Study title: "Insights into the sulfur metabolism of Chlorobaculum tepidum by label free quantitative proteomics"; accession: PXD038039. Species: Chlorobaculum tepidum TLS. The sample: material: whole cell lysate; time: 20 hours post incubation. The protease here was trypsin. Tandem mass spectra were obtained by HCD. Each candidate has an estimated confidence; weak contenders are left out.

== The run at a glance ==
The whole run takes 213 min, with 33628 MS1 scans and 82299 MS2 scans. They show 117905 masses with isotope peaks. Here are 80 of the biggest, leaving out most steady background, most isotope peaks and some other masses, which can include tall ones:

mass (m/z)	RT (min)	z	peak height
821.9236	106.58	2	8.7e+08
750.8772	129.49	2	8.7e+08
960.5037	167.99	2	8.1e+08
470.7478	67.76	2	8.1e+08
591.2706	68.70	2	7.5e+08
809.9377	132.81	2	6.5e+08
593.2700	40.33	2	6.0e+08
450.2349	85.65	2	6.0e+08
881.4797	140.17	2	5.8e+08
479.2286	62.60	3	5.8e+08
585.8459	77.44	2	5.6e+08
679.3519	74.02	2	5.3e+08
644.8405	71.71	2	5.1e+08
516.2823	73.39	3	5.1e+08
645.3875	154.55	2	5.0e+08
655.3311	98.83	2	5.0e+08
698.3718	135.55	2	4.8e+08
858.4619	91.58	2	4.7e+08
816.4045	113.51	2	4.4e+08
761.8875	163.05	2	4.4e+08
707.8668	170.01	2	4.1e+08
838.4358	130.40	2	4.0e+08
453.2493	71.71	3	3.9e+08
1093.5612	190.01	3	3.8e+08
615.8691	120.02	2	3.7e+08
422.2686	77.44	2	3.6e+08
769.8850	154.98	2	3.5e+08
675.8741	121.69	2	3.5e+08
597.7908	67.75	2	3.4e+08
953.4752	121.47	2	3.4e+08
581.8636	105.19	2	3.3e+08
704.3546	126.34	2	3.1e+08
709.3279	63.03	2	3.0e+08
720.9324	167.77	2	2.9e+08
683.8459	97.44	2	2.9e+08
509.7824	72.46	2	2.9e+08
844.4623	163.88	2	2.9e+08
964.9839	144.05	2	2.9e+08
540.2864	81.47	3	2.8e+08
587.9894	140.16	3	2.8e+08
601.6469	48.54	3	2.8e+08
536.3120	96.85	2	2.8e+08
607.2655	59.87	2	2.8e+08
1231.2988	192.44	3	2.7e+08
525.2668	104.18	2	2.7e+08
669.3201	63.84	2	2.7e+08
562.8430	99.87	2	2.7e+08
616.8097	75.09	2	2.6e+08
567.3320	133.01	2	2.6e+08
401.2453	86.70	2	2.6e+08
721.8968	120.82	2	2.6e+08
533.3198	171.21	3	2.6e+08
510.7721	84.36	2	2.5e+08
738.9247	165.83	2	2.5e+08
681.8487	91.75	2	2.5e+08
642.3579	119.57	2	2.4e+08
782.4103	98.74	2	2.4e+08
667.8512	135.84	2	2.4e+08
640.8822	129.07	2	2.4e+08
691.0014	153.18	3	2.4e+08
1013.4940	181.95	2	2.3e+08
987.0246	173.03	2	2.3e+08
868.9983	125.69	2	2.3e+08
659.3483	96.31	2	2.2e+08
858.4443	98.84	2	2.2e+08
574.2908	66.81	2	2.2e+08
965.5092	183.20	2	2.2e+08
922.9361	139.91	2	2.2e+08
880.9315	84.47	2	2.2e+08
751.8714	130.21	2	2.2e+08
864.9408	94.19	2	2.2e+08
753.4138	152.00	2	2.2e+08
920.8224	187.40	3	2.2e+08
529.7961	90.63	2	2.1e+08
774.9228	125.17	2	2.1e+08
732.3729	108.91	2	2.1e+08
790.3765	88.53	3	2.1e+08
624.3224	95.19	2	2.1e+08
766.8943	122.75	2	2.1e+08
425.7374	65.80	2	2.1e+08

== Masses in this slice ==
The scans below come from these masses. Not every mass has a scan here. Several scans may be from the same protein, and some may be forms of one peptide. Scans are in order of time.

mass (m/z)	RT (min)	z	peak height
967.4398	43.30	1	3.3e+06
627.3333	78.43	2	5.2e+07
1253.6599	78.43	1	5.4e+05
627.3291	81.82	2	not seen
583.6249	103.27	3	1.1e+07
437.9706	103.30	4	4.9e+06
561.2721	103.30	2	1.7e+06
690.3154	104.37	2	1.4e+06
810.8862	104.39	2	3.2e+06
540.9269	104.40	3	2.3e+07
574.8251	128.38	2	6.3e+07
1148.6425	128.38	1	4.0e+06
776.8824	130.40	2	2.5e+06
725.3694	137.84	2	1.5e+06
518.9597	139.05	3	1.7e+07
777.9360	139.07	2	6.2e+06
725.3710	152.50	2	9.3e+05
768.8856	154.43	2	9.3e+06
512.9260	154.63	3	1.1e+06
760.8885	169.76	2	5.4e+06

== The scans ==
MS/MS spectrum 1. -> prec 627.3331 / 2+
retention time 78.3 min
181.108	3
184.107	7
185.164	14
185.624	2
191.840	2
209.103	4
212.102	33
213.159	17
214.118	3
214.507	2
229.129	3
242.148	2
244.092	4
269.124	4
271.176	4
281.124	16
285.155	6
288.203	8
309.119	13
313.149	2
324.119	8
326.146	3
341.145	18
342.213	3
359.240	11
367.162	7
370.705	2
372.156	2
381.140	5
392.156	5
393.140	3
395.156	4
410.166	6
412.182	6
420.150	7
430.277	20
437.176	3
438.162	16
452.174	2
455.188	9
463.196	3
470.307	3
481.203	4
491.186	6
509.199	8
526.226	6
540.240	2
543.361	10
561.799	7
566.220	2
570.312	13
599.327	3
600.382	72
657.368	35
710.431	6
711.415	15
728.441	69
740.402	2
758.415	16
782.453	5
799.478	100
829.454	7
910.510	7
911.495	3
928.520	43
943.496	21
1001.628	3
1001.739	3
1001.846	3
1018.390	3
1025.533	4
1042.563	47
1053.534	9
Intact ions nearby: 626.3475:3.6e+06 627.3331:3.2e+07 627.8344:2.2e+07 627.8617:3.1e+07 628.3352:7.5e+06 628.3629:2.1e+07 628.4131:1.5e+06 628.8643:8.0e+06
Assignments: a3 = 184.107, b3 = 212.102, internal GLA = 242.148, internal NE = 244.092, internal GPN = 269.124, y2-NH3 = 271.176, y2 = 288.203, b4-NH3 = 309.119, b4 = 326.146, internal PNE = 341.145, y3-NH3 = 342.213, y3 = 359.240, internal PNEA = 412.182, y4 = 430.277, b5-H2O = 437.176, b5-NH3 = 438.162, b5 = 455.188, b6-NH3 = 509.199, b6 = 526.226, internal PNEAQ = 540.240, y5 = 543.361, y11-NH3(2+) = 561.799, y11(2+) = 570.312, y6 = 600.382, y7-NH3 = 711.415, y7 = 728.441, y8-NH3 = 782.453, y8 = 799.478, y9-H2O = 910.510, y9-NH3 = 911.495, y9 = 928.520, y10-NH3 = 1025.533, y10 = 1042.563
Match: GGPNEAQGLAAIR (0.99)
Protein: Citrate lyase, subunit1 (CT1089, Q8KDG1)
Looks chimeric with: VLVNATPVGTAGR [z=2] - b2 = 213.159, y7 = 657.368, y8 = 758.415, y9 = 829.454, y10 = 943.496

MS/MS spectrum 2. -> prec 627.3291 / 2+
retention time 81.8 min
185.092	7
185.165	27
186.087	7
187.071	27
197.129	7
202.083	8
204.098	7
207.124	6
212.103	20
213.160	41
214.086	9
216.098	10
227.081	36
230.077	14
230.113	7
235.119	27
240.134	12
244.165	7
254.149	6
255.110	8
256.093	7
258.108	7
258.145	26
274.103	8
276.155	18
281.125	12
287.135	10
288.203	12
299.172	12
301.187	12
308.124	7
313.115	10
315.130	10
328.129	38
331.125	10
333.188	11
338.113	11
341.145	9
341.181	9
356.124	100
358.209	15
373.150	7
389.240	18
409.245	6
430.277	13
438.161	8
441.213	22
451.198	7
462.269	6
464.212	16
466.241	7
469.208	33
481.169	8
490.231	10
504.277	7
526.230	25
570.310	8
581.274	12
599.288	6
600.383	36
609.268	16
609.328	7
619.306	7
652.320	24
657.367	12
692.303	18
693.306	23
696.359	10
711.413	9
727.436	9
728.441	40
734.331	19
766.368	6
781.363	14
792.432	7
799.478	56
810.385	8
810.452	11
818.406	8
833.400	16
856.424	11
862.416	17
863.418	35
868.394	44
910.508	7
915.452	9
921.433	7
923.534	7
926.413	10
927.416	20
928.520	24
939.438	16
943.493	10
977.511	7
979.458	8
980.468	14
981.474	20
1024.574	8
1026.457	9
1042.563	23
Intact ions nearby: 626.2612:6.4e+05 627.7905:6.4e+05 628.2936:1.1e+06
The same precursor as scan 1, but 3 min later. The peaks in common include that scan's y2, y4, y6, y7, y8, y9, y10 and y11(2+).
Assignments: b3 = 212.103, y2 = 288.203, y4 = 430.277, b5-NH3 = 438.161, b6 = 526.230, y11(2+) = 570.310, y6 = 600.383, y7-NH3 = 711.413, y7 = 728.441, y8 = 799.478, y9-H2O = 910.508, y9 = 928.520, y10 = 1042.563
Match: GGPNEAQGLAAIR (0.90)
Protein: Citrate lyase, subunit1 (CT1089, Q8KDG1)
Looks chimeric with: EGSISEWQYR [z=2] - b2 = 187.071, b3 = 274.103, y3 = 466.241, y4 = 652.320, y5 = 781.363, y6 = 868.394, y7 = 981.474

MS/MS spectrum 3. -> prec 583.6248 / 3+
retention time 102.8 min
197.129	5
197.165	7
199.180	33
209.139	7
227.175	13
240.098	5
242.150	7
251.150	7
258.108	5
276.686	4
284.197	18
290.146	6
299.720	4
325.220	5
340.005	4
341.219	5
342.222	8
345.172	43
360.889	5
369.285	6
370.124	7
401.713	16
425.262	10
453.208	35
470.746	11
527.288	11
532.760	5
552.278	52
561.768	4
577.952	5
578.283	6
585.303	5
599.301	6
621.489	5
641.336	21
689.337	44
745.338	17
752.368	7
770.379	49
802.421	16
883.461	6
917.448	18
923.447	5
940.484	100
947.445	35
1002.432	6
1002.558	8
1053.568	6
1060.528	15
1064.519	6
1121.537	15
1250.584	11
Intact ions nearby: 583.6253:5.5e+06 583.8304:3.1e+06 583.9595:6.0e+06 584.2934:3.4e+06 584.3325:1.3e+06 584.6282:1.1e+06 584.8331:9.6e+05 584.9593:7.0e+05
Assignments: internal QE-H2O = 240.098, internal LQ = 242.150, internal IH = 251.150, internal QE = 258.108, y2 = 290.146, y5(2+) = 345.172, y6(2+) = 401.713, y3 = 453.208, y8(2+) = 532.760, y4 = 552.278, p-NH3(3+) = 577.952, p-NH3(3+)+i = 578.283, b10(2+) = 599.301, y5 = 689.337, y12-H2O(2+) = 745.338, y6 = 802.421, y7 = 917.448, b8 = 947.445, b9 = 1060.528, y8 = 1064.519, y9 = 1121.537, y10 = 1250.584
Match: KLQEEGFDIHVYDR (0.99)
Protein: Citrate lyase, subunit1 (CT1089, Q8KDG1)

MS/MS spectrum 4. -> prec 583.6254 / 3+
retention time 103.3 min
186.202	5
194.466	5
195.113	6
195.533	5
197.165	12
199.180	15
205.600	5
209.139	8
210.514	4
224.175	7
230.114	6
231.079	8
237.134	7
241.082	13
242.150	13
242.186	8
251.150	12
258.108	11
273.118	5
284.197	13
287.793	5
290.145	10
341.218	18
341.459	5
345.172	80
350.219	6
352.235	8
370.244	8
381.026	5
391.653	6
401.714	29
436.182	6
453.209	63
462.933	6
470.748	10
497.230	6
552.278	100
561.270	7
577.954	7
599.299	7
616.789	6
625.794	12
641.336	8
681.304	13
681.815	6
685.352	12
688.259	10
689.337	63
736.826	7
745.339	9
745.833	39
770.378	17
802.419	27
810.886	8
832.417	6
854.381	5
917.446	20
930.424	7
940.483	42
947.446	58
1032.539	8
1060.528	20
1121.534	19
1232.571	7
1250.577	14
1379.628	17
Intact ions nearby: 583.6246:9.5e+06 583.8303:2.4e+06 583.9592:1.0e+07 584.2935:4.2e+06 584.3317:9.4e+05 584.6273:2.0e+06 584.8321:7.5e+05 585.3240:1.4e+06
Same precursor as scan 3. The peaks in common include scan 3's y4, y5, y5(2+), y6, y6(2+), y7, y9 and y10.
Assignments: internal HV-CO = 209.139, b2-H2O = 224.175, internal QE-CO = 230.114, internal HV = 237.134, internal LQ = 242.150, b2 = 242.186, internal IH = 251.150, internal QE = 258.108, y2-NH3 = 273.118, y2 = 290.145, y5(2+) = 345.172, internal IHV = 350.219, b3-H2O = 352.235, b3 = 370.244, y6(2+) = 401.714, y3-NH3 = 436.182, y3 = 453.209, y4 = 552.278, y9(2+) = 561.270, p-NH3(3+) = 577.954, b10(2+) = 599.299, y10-H2O(2+) = 616.789, y10(2+) = 625.794, y11-H2O(2+) = 681.304, b6 = 685.352, y5 = 689.337, y12-H2O(2+) = 745.339, y12-NH3(2+) = 745.833, y6 = 802.419, y13(2+) = 810.886, b7 = 832.417, y7 = 917.446, b8-NH3 = 930.424, b8 = 947.446, a9 = 1032.539, b9 = 1060.528, y9 = 1121.534, y10-H2O = 1232.571, y10 = 1250.577, y11 = 1379.628
Match: KLQEEGFDIHVYDR (0.99)
Protein: Citrate lyase, subunit1 (CT1089, Q8KDG1)

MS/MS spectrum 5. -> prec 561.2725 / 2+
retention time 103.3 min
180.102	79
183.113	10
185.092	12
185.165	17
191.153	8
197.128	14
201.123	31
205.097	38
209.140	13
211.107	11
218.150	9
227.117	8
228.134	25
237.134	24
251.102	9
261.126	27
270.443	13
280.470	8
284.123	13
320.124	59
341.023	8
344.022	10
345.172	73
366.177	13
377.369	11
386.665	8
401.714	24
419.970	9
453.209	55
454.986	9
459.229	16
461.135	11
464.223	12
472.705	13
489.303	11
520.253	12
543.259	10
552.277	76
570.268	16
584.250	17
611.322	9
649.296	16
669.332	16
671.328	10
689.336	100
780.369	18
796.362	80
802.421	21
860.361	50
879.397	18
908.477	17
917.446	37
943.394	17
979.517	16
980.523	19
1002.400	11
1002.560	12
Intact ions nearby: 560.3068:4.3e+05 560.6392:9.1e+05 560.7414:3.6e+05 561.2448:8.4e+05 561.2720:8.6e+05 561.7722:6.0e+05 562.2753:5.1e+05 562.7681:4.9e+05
Against scan 3, the neutral mass is about 627.32 Da lighter. The peaks in common include scan 3's y3, y4, y5, y5(2+), y6, y6(2+) and y7. Moved by the same mass: scan 3's b8 to 320.124 (b3 here).
Assignments: b2 = 205.097, internal HV-CO = 209.140, internal HV = 237.134, b3 = 320.124, y5(2+) = 345.172, internal DIH = 366.177, y6(2+) = 401.714, y3 = 453.209, y7(2+) = 459.229, y4 = 552.277, b5 = 570.268, b6 = 669.332, y5-H2O = 671.328, y5 = 689.336, y6 = 802.421, y7 = 917.446
Match: GFDIHVYDR (0.99)
Protein: Citrate lyase, subunit1 (CT1089, Q8KDG1)

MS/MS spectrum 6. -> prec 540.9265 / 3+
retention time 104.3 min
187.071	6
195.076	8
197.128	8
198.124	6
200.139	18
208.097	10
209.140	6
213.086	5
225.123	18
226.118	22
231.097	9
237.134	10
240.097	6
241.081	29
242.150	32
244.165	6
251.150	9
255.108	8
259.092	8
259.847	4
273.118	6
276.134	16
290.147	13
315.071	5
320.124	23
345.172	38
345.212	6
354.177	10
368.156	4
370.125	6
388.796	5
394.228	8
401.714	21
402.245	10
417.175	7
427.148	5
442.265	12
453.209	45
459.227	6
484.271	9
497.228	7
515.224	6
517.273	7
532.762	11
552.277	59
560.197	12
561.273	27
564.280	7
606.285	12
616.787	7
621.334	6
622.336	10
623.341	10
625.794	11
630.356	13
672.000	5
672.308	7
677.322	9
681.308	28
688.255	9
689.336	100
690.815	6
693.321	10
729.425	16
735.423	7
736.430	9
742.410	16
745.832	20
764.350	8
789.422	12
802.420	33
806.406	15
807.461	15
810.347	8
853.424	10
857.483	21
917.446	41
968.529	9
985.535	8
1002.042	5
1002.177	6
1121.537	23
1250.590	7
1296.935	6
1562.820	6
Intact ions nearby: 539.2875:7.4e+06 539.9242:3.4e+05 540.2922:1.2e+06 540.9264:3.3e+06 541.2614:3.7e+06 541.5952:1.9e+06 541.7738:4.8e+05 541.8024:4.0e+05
Relative to scan 3, this peptide measures about 128.09 Da lighter. Shared peaks include that scan's y5, y5(2+), y6, y6(2+), y7, y8(2+), y9 and y10.
Assignments: internal EG = 187.071, internal HV-CO = 209.140, b2-NH3 = 225.123, internal EE-CO = 231.097, internal HV = 237.134, internal EE-H2O = 241.081, b2 = 242.150, internal IH = 251.150, internal EE = 259.092, y2-NH3 = 273.118, y2 = 290.147, internal GFD = 320.124, y5(2+) = 345.172, y6(2+) = 401.714, y3 = 453.209, y7(2+) = 459.227, internal HVYD = 515.224, y8(2+) = 532.762, y4 = 552.277, y9(2+) = 561.273, y10-H2O(2+) = 616.787, y10(2+) = 625.794, y5-NH3 = 672.308, y11-H2O(2+) = 681.308, y5 = 689.336, y12-NH3(2+) = 745.832, y6 = 802.420, y7 = 917.446, y9 = 1121.537, y10 = 1250.590
Match: LQEEGFDIHVYDR (0.99)
Protein: Citrate lyase, subunit1 (CT1089, Q8KDG1)

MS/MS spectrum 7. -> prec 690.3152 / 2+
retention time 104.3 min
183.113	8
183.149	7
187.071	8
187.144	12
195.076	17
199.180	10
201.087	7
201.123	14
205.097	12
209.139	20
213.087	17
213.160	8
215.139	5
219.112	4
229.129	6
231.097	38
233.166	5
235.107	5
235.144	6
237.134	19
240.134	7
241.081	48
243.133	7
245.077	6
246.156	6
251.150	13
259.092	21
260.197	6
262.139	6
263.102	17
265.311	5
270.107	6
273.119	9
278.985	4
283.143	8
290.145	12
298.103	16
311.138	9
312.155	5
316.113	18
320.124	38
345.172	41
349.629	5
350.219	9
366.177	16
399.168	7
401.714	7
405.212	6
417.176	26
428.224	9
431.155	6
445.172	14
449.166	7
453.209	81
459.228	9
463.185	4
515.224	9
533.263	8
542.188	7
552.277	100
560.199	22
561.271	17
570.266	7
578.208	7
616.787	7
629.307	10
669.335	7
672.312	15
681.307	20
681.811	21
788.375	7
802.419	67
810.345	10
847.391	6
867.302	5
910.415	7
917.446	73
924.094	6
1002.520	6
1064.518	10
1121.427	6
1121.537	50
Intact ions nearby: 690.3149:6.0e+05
Against scan 6, this peptide measures about 241.14 Da lighter. The two peak together, so the shorter may have broken off the longer in the ion source. Recurring here: that scan's y4, y5(2+), y6, y6(2+), y7, y7(2+), y9 and y9(2+).
Assignments: internal EG = 187.071, internal GF = 205.097, internal HV-CO = 209.139, a2 = 231.097, internal FD-CO = 235.107, internal HV = 237.134, b2-H2O = 241.081, internal IH = 251.150, b2 = 259.092, internal FD = 263.102, y2-NH3 = 273.119, y2 = 290.145, b3-H2O = 298.103, b3 = 316.113, internal GFD = 320.124, y5(2+) = 345.172, internal IHV = 350.219, internal DIH = 366.177, y6(2+) = 401.714, b4-H2O = 445.172, internal EGFD = 449.166, y3 = 453.209, y7(2+) = 459.228, b4 = 463.185, internal HVYD = 515.224, y4 = 552.277, b5-H2O = 560.199, y9(2+) = 561.271, b5 = 578.208, y10-H2O(2+) = 616.787, y5-NH3 = 672.312, p-H2O(2+) = 681.307, p-H2O(2+)+i = 681.811, y6 = 802.419, b7-H2O = 810.345, y7 = 917.446, y8 = 1064.518, y9 = 1121.537
Match: EEGFDIHVYDR (0.99)
Protein: Citrate lyase, subunit1 (CT1089, Q8KDG1)

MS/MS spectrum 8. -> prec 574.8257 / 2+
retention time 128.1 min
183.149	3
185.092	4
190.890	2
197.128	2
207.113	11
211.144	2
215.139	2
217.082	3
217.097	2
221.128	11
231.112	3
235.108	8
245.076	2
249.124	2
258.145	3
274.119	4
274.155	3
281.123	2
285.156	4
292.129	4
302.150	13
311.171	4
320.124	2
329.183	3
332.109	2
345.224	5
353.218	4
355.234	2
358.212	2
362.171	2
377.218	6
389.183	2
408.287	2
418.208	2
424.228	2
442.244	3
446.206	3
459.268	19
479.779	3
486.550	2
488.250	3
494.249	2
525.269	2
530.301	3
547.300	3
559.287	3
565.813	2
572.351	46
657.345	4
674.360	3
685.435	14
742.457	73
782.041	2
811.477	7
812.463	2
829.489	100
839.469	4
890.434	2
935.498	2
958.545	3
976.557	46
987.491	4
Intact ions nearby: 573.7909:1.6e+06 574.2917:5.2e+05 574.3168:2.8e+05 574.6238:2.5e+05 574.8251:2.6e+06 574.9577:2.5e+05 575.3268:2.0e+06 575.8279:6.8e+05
Assignments: internal FS-CO = 207.113, internal FS-H2O = 217.097, internal TF-CO = 221.128, internal TF-H2O = 231.112, internal FS = 235.108, internal TF = 249.124, internal SGI = 258.145, internal FSG-H2O = 274.119, internal ING = 285.156, internal FSG = 292.129, b3-H2O = 302.150, y3 = 345.224, b4-H2O = 389.183, y4-NH3 = 442.244, b5-H2O = 446.206, y4 = 459.268, y9-H2O(2+) = 479.779, y10-H2O(2+) = 530.301, b6-H2O = 559.287, y5 = 572.351, y6 = 685.435, y7 = 742.457, y8-H2O = 811.477, y8-NH3 = 812.463, y8 = 829.489, y9-H2O = 958.545, y9 = 976.557
Match: ATFSGIINGLR (0.99)
Protein: Citrate lyase, subunit1 (CT1089, Q8KDG1)

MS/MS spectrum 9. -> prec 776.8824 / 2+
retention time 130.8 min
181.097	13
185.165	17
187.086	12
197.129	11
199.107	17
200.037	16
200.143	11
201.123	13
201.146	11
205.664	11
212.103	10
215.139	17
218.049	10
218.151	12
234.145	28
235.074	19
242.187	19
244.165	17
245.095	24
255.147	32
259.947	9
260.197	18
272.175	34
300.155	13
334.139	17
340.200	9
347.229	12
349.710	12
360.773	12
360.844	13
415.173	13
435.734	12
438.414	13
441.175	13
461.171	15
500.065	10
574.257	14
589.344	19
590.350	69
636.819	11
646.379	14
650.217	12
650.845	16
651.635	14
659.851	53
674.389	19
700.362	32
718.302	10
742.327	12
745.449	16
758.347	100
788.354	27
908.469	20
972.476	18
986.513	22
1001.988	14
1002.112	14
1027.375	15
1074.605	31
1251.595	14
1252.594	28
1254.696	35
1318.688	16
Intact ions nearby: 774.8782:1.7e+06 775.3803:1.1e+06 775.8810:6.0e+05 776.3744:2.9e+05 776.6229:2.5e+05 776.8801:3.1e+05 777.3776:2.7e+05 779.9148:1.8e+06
Assignments: y2 = 234.145, b2 = 235.074, y3 = 347.229, y6 = 646.379, y12-H2O(2+) = 650.845, y12(2+) = 659.851, y7 = 745.449, y10 = 1074.605, y12-CH4SO = 1254.696, y12 = 1318.688
Match: SM(ox)PM(ox)TDIVDLALKS (0.90)
Protein: Citrate lyase, subunit1 (CT1089, Q8KDG1)

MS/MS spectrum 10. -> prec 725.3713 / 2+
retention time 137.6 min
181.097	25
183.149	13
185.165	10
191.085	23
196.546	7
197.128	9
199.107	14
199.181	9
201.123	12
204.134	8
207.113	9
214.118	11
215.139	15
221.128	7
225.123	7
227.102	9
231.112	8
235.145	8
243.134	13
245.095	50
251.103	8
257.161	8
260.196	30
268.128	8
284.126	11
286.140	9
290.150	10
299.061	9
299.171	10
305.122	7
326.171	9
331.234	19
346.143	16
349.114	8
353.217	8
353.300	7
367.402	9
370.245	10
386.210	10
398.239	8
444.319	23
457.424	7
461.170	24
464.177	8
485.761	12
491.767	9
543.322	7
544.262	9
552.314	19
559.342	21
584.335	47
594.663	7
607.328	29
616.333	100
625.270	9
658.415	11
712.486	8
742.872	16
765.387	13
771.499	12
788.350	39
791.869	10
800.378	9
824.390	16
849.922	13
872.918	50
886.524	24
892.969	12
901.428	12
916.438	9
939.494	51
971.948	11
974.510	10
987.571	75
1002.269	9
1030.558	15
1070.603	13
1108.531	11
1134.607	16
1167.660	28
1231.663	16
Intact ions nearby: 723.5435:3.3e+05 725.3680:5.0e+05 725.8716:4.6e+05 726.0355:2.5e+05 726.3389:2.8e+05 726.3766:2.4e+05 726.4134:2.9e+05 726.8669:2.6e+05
Assignments: a2 = 191.085, y2 = 260.196, y3 = 331.234, internal PM(ox)T = 346.143, y4 = 444.319, internal PM(ox)TD = 461.170, y5 = 559.342, y11-CH4SO(2+) = 584.335, y11-H2O(2+) = 607.328, y11(2+) = 616.333, y6 = 658.415, y7 = 771.499, y8 = 886.524, y9 = 987.571, y10-CH4SO = 1070.603, y10 = 1134.607, y11-CH4SO = 1167.660, y11 = 1231.663
Match: SMPM(ox)TDIVDLALK (0.99)
Protein: Citrate lyase, subunit1 (CT1089, Q8KDG1)

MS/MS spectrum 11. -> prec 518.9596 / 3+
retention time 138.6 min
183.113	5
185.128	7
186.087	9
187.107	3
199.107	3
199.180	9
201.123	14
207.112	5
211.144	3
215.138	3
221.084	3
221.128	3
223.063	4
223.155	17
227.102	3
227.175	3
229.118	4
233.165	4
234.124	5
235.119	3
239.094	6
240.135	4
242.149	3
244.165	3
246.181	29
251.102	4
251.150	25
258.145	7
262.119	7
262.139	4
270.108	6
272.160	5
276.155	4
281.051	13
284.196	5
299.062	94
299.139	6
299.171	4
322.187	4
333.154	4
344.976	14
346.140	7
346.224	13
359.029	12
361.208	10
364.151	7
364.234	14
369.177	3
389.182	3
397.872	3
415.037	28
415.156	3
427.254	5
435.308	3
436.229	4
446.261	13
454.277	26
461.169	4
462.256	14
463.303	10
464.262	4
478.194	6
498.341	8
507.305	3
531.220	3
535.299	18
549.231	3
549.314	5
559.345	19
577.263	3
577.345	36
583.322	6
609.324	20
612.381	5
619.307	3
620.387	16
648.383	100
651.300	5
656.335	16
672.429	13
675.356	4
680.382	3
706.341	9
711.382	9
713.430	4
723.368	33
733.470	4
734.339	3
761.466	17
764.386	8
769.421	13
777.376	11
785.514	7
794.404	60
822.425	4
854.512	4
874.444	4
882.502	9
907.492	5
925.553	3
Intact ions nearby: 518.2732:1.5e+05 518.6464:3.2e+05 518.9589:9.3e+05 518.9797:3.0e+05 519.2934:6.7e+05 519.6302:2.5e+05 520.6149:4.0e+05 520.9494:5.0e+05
Assignments: internal AI = 185.128, internal AN = 186.087, internal II-CO = 199.180, a2 = 223.155, internal II = 227.175, internal NF-CO = 234.124, internal GAI = 242.149, y2 = 246.181, b2 = 251.150, internal NF = 262.119, internal IAN = 299.171, internal ANF = 333.154, internal FTD-H2O = 346.140, b3-H2O = 346.224, y3 = 361.208, internal FTD = 364.151, b3 = 364.234, a4 = 435.308, y4 = 462.256, b4 = 463.303, internal NFTD = 478.194, b6 = 577.345, y5 = 609.324, a7 = 620.387, b7 = 648.383, y6-NH3 = 706.341, y6 = 723.368, a8 = 733.470, b8 = 761.466, y7-NH3 = 777.376, y7 = 794.404, y8 = 907.492
Match: HIIVGGAIANFTDVK (0.99)
Protein: Citrate lyase, subunit1 (CT1089, Q8KDG1)

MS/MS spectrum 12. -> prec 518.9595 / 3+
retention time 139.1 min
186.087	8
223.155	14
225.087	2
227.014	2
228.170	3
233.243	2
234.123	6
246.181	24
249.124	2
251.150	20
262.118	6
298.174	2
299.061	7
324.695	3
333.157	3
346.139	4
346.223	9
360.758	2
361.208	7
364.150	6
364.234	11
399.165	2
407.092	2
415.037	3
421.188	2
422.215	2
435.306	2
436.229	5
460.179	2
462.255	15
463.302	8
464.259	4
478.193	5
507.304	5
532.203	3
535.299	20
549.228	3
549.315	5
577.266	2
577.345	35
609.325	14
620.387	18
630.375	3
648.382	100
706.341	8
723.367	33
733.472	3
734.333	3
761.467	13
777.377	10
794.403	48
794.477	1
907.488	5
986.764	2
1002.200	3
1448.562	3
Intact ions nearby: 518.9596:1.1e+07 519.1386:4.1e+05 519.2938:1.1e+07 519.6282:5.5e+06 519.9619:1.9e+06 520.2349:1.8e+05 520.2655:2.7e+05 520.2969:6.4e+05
The same precursor as scan 11. Shared peaks include scan 11's b8, y2, y3, y4, y5, y6, y7 and y8.
Assignments: internal AN = 186.087, a2 = 223.155, y2-H2O = 228.170, internal NF-CO = 234.123, y2 = 246.181, internal FT = 249.124, b2 = 251.150, internal NF = 262.118, b7(2+) = 324.695, internal ANF = 333.157, internal FTD-H2O = 346.139, b3-H2O = 346.223, y3 = 361.208, internal FTD = 364.150, b3 = 364.234, a4 = 435.306, y4 = 462.255, b4 = 463.302, internal NFTD = 478.193, b6 = 577.345, y5 = 609.325, a7 = 620.387, b7-H2O = 630.375, b7 = 648.382, y6-NH3 = 706.341, y6 = 723.367, a8 = 733.472, b8 = 761.467, y7-NH3 = 777.377, y7 = 794.403, y8 = 907.488
Match: HIIVGGAIANFTDVK (0.99)
Protein: Citrate lyase, subunit1 (CT1089, Q8KDG1)

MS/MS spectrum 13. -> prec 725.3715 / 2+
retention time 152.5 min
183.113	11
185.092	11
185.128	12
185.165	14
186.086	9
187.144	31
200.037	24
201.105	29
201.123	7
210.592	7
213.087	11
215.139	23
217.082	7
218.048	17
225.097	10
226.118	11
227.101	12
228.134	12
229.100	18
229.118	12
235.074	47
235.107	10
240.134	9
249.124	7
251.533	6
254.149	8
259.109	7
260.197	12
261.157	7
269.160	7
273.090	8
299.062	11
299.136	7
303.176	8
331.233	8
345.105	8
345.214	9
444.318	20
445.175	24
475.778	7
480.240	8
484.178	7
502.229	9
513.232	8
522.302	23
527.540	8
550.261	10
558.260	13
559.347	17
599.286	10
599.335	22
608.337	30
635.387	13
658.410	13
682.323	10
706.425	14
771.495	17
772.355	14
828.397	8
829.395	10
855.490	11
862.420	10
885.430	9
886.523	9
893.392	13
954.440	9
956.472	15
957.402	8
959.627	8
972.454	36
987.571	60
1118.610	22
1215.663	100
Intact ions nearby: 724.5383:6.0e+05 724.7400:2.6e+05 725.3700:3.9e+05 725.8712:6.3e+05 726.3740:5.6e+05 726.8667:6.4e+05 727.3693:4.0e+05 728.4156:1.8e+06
The same precursor as scan 10, but 15 min later. A modification may sit on another residue here, which would move the fragments between the two sites. The peaks in common include that scan's y2, y3, y4, y5, y6, y7, y8 and y9.
Assignments: b2 = 235.074, y2 = 260.197, y3 = 331.233, y4 = 444.318, internal PMTD = 445.175, internal PMTDI = 558.260, y5 = 559.347, y11-H2O(2+) = 599.335, y11(2+) = 608.337, y6 = 658.410, y7 = 771.495, y8 = 886.523, y9 = 987.571, y10 = 1118.610, y11 = 1215.663
Match: SM(ox)PMTDIVDLALK (0.99)
Protein: Citrate lyase, subunit1 (CT1089, Q8KDG1)

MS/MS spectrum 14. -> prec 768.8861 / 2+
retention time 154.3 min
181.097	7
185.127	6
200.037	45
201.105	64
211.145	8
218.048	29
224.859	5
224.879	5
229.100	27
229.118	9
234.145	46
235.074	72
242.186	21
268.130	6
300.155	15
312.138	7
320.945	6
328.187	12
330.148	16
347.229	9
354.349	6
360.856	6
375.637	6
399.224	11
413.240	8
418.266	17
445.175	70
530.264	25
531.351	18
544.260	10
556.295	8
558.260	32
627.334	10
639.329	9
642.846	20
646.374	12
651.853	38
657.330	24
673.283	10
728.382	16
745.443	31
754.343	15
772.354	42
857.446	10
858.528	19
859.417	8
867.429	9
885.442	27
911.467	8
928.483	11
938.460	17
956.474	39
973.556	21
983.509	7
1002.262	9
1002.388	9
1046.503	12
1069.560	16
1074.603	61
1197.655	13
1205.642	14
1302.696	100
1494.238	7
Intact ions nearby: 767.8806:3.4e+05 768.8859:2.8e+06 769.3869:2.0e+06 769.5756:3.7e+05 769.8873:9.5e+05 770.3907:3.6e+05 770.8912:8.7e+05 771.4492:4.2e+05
Compared with scan 9, this peptide measures about 15.99 Da lighter. Shared peaks include that scan's b2, y2, y3, y6, y7 and y10. Moved by the same mass, divided by the ion's charge: scan 9's y12 to 1302.696, y12(2+) to 651.853.
Assignments: y2 = 234.145, b2 = 235.074, b3-CH4SO = 268.130, internal DLA = 300.155, internal PMT-H2O = 312.138, internal DIV = 328.187, internal PMT = 330.148, y3 = 347.229, internal VDLA = 399.224, internal DLAL = 413.240, y4 = 418.266, internal PMTD = 445.175, y5 = 531.351, internal PMTDI = 558.260, y12-H2O(2+) = 642.846, y6 = 646.374, y12(2+) = 651.853, internal PMTDIV = 657.330, y7 = 745.443, y8 = 858.528, y9 = 973.556, y10 = 1074.603, y11 = 1205.642, y12 = 1302.696
Match: SM(ox)PMTDIVDLALKS (0.99)
Protein: Citrate lyase, subunit1 (CT1089, Q8KDG1)

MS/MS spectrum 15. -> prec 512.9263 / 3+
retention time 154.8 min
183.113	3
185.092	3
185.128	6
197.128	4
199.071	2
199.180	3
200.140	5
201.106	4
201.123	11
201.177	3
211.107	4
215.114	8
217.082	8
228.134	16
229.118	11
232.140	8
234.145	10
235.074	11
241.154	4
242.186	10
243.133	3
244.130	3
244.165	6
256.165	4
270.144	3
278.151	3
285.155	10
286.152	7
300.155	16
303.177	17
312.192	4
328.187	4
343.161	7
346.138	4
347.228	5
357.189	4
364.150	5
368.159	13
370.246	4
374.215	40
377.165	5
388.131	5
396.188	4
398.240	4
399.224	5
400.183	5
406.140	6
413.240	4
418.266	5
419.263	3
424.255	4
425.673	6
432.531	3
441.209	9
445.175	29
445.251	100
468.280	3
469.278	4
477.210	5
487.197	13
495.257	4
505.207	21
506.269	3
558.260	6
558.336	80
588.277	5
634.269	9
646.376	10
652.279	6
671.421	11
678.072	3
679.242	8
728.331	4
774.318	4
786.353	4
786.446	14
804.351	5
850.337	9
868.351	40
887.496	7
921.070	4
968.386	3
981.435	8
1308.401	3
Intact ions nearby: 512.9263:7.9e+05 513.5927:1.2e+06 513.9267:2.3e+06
The same neutral mass as scan 14, in a different charge state. Shared peaks include scan 14's b2, y2, y3, y4 and y6.
Assignments: y4-NH3(2+) = 201.123, y2 = 234.145, b2 = 235.074, y3 = 347.228, y4 = 418.266, y6 = 646.376, b6 = 679.242, b7-CH4SO = 728.331, b7-H2O = 774.318
Match: SM(ox)PMTDIVDLALKS (0.75) or SMPM(ox)TDIVDLALKS (0.10)
The doubt is over which residue is modified.
Protein: Citrate lyase, subunit1 (CT1089, Q8KDG1)

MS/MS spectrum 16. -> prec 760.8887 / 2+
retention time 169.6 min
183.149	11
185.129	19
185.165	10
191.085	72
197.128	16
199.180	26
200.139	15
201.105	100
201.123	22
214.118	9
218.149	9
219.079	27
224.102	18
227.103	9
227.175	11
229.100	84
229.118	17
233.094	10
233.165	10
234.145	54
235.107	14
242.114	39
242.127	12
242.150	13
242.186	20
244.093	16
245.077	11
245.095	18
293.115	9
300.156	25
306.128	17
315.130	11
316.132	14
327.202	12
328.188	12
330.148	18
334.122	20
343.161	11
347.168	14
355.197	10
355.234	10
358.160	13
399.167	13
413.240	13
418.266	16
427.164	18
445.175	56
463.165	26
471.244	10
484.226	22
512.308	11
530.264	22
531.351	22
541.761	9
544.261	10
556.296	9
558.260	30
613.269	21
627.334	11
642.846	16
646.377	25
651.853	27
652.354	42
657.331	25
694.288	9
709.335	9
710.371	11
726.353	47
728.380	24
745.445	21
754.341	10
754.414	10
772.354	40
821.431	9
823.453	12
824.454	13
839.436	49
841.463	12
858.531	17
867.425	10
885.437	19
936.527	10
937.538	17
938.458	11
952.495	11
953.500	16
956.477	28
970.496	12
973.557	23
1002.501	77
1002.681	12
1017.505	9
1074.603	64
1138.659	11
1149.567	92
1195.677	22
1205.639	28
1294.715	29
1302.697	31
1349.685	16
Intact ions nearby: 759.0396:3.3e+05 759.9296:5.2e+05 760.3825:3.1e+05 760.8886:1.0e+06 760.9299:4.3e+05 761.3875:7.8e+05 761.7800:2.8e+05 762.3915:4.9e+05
Against scan 14, the neutral mass is about 15.99 Da lighter. Shared peaks include scan 14's y6, y7, y8, y9, y10, y11, y12 and y12(2+). Shifted by that mass: scan 14's b2 to 219.079.
Assignments: a2 = 191.085, b2 = 219.079, y2 = 234.145, internal DLA = 300.156, b3 = 316.132, internal DIV = 328.188, internal PMT = 330.148, internal DLAL = 413.240, y4 = 418.266, internal PMTD = 445.175, y5 = 531.351, internal PMTDI = 558.260, y12-H2O(2+) = 642.846, y6 = 646.377, y12(2+) = 651.853, y12(2+)+i = 652.354, internal PMTDIV = 657.331, y7 = 745.445, y8 = 858.531, y9 = 973.557, y10 = 1074.603, y11 = 1205.639, y12 = 1302.697
Match: SMPMTDIVDLALKS (0.99)
Protein: Citrate lyase, subunit1 (CT1089, Q8KDG1)

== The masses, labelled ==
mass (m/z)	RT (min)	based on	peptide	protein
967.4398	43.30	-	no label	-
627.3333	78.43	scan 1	GGPNEAQGLAAIR	Citrate lyase, subunit1 (Q8KDG1)
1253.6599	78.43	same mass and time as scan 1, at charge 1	GGPNEAQGLAAIR	Citrate lyase, subunit1 (Q8KDG1)
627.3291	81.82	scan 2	GGPNEAQGLAAIR	Citrate lyase, subunit1 (Q8KDG1)
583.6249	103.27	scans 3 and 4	KLQEEGFDIHVYDR	Citrate lyase, subunit1 (Q8KDG1)
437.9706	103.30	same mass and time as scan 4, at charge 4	KLQEEGFDIHVYDR	Citrate lyase, subunit1 (Q8KDG1)
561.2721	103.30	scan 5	GFDIHVYDR	Citrate lyase, subunit1 (Q8KDG1)
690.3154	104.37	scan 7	EEGFDIHVYDR	Citrate lyase, subunit1 (Q8KDG1)
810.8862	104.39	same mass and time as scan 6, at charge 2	LQEEGFDIHVYDR	Citrate lyase, subunit1 (Q8KDG1)
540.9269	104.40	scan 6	LQEEGFDIHVYDR	Citrate lyase, subunit1 (Q8KDG1)
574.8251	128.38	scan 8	ATFSGIINGLR	Citrate lyase, subunit1 (Q8KDG1)
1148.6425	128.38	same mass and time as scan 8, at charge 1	ATFSGIINGLR	Citrate lyase, subunit1 (Q8KDG1)
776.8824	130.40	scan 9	SM(ox)PM(ox)TDIVDLALKS	Citrate lyase, subunit1 (Q8KDG1)
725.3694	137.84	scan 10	SMPM(ox)TDIVDLALK	Citrate lyase, subunit1 (Q8KDG1)
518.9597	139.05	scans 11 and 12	HIIVGGAIANFTDVK	Citrate lyase, subunit1 (Q8KDG1)
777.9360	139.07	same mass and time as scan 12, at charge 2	HIIVGGAIANFTDVK	Citrate lyase, subunit1 (Q8KDG1)
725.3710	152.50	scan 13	SM(ox)PMTDIVDLALK	Citrate lyase, subunit1 (Q8KDG1)
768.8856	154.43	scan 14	SM(ox)PMTDIVDLALKS	Citrate lyase, subunit1 (Q8KDG1)
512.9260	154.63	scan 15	SM(ox)PMTDIVDLALKS (site uncertain)	Citrate lyase, subunit1 (Q8KDG1)
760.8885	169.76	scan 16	SMPMTDIVDLALKS	Citrate lyase, subunit1 (Q8KDG1)

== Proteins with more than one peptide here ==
- Scans 1, 2, 3, 4, 5, 6, 7, 8, 9, 10, 11, 12, 13, 14, 15 and 16: 9 peptides of Citrate lyase, subunit1 (CT1089, Q8KDG1). These scans cover residues 315-340 and 358-398 of its 398 residues.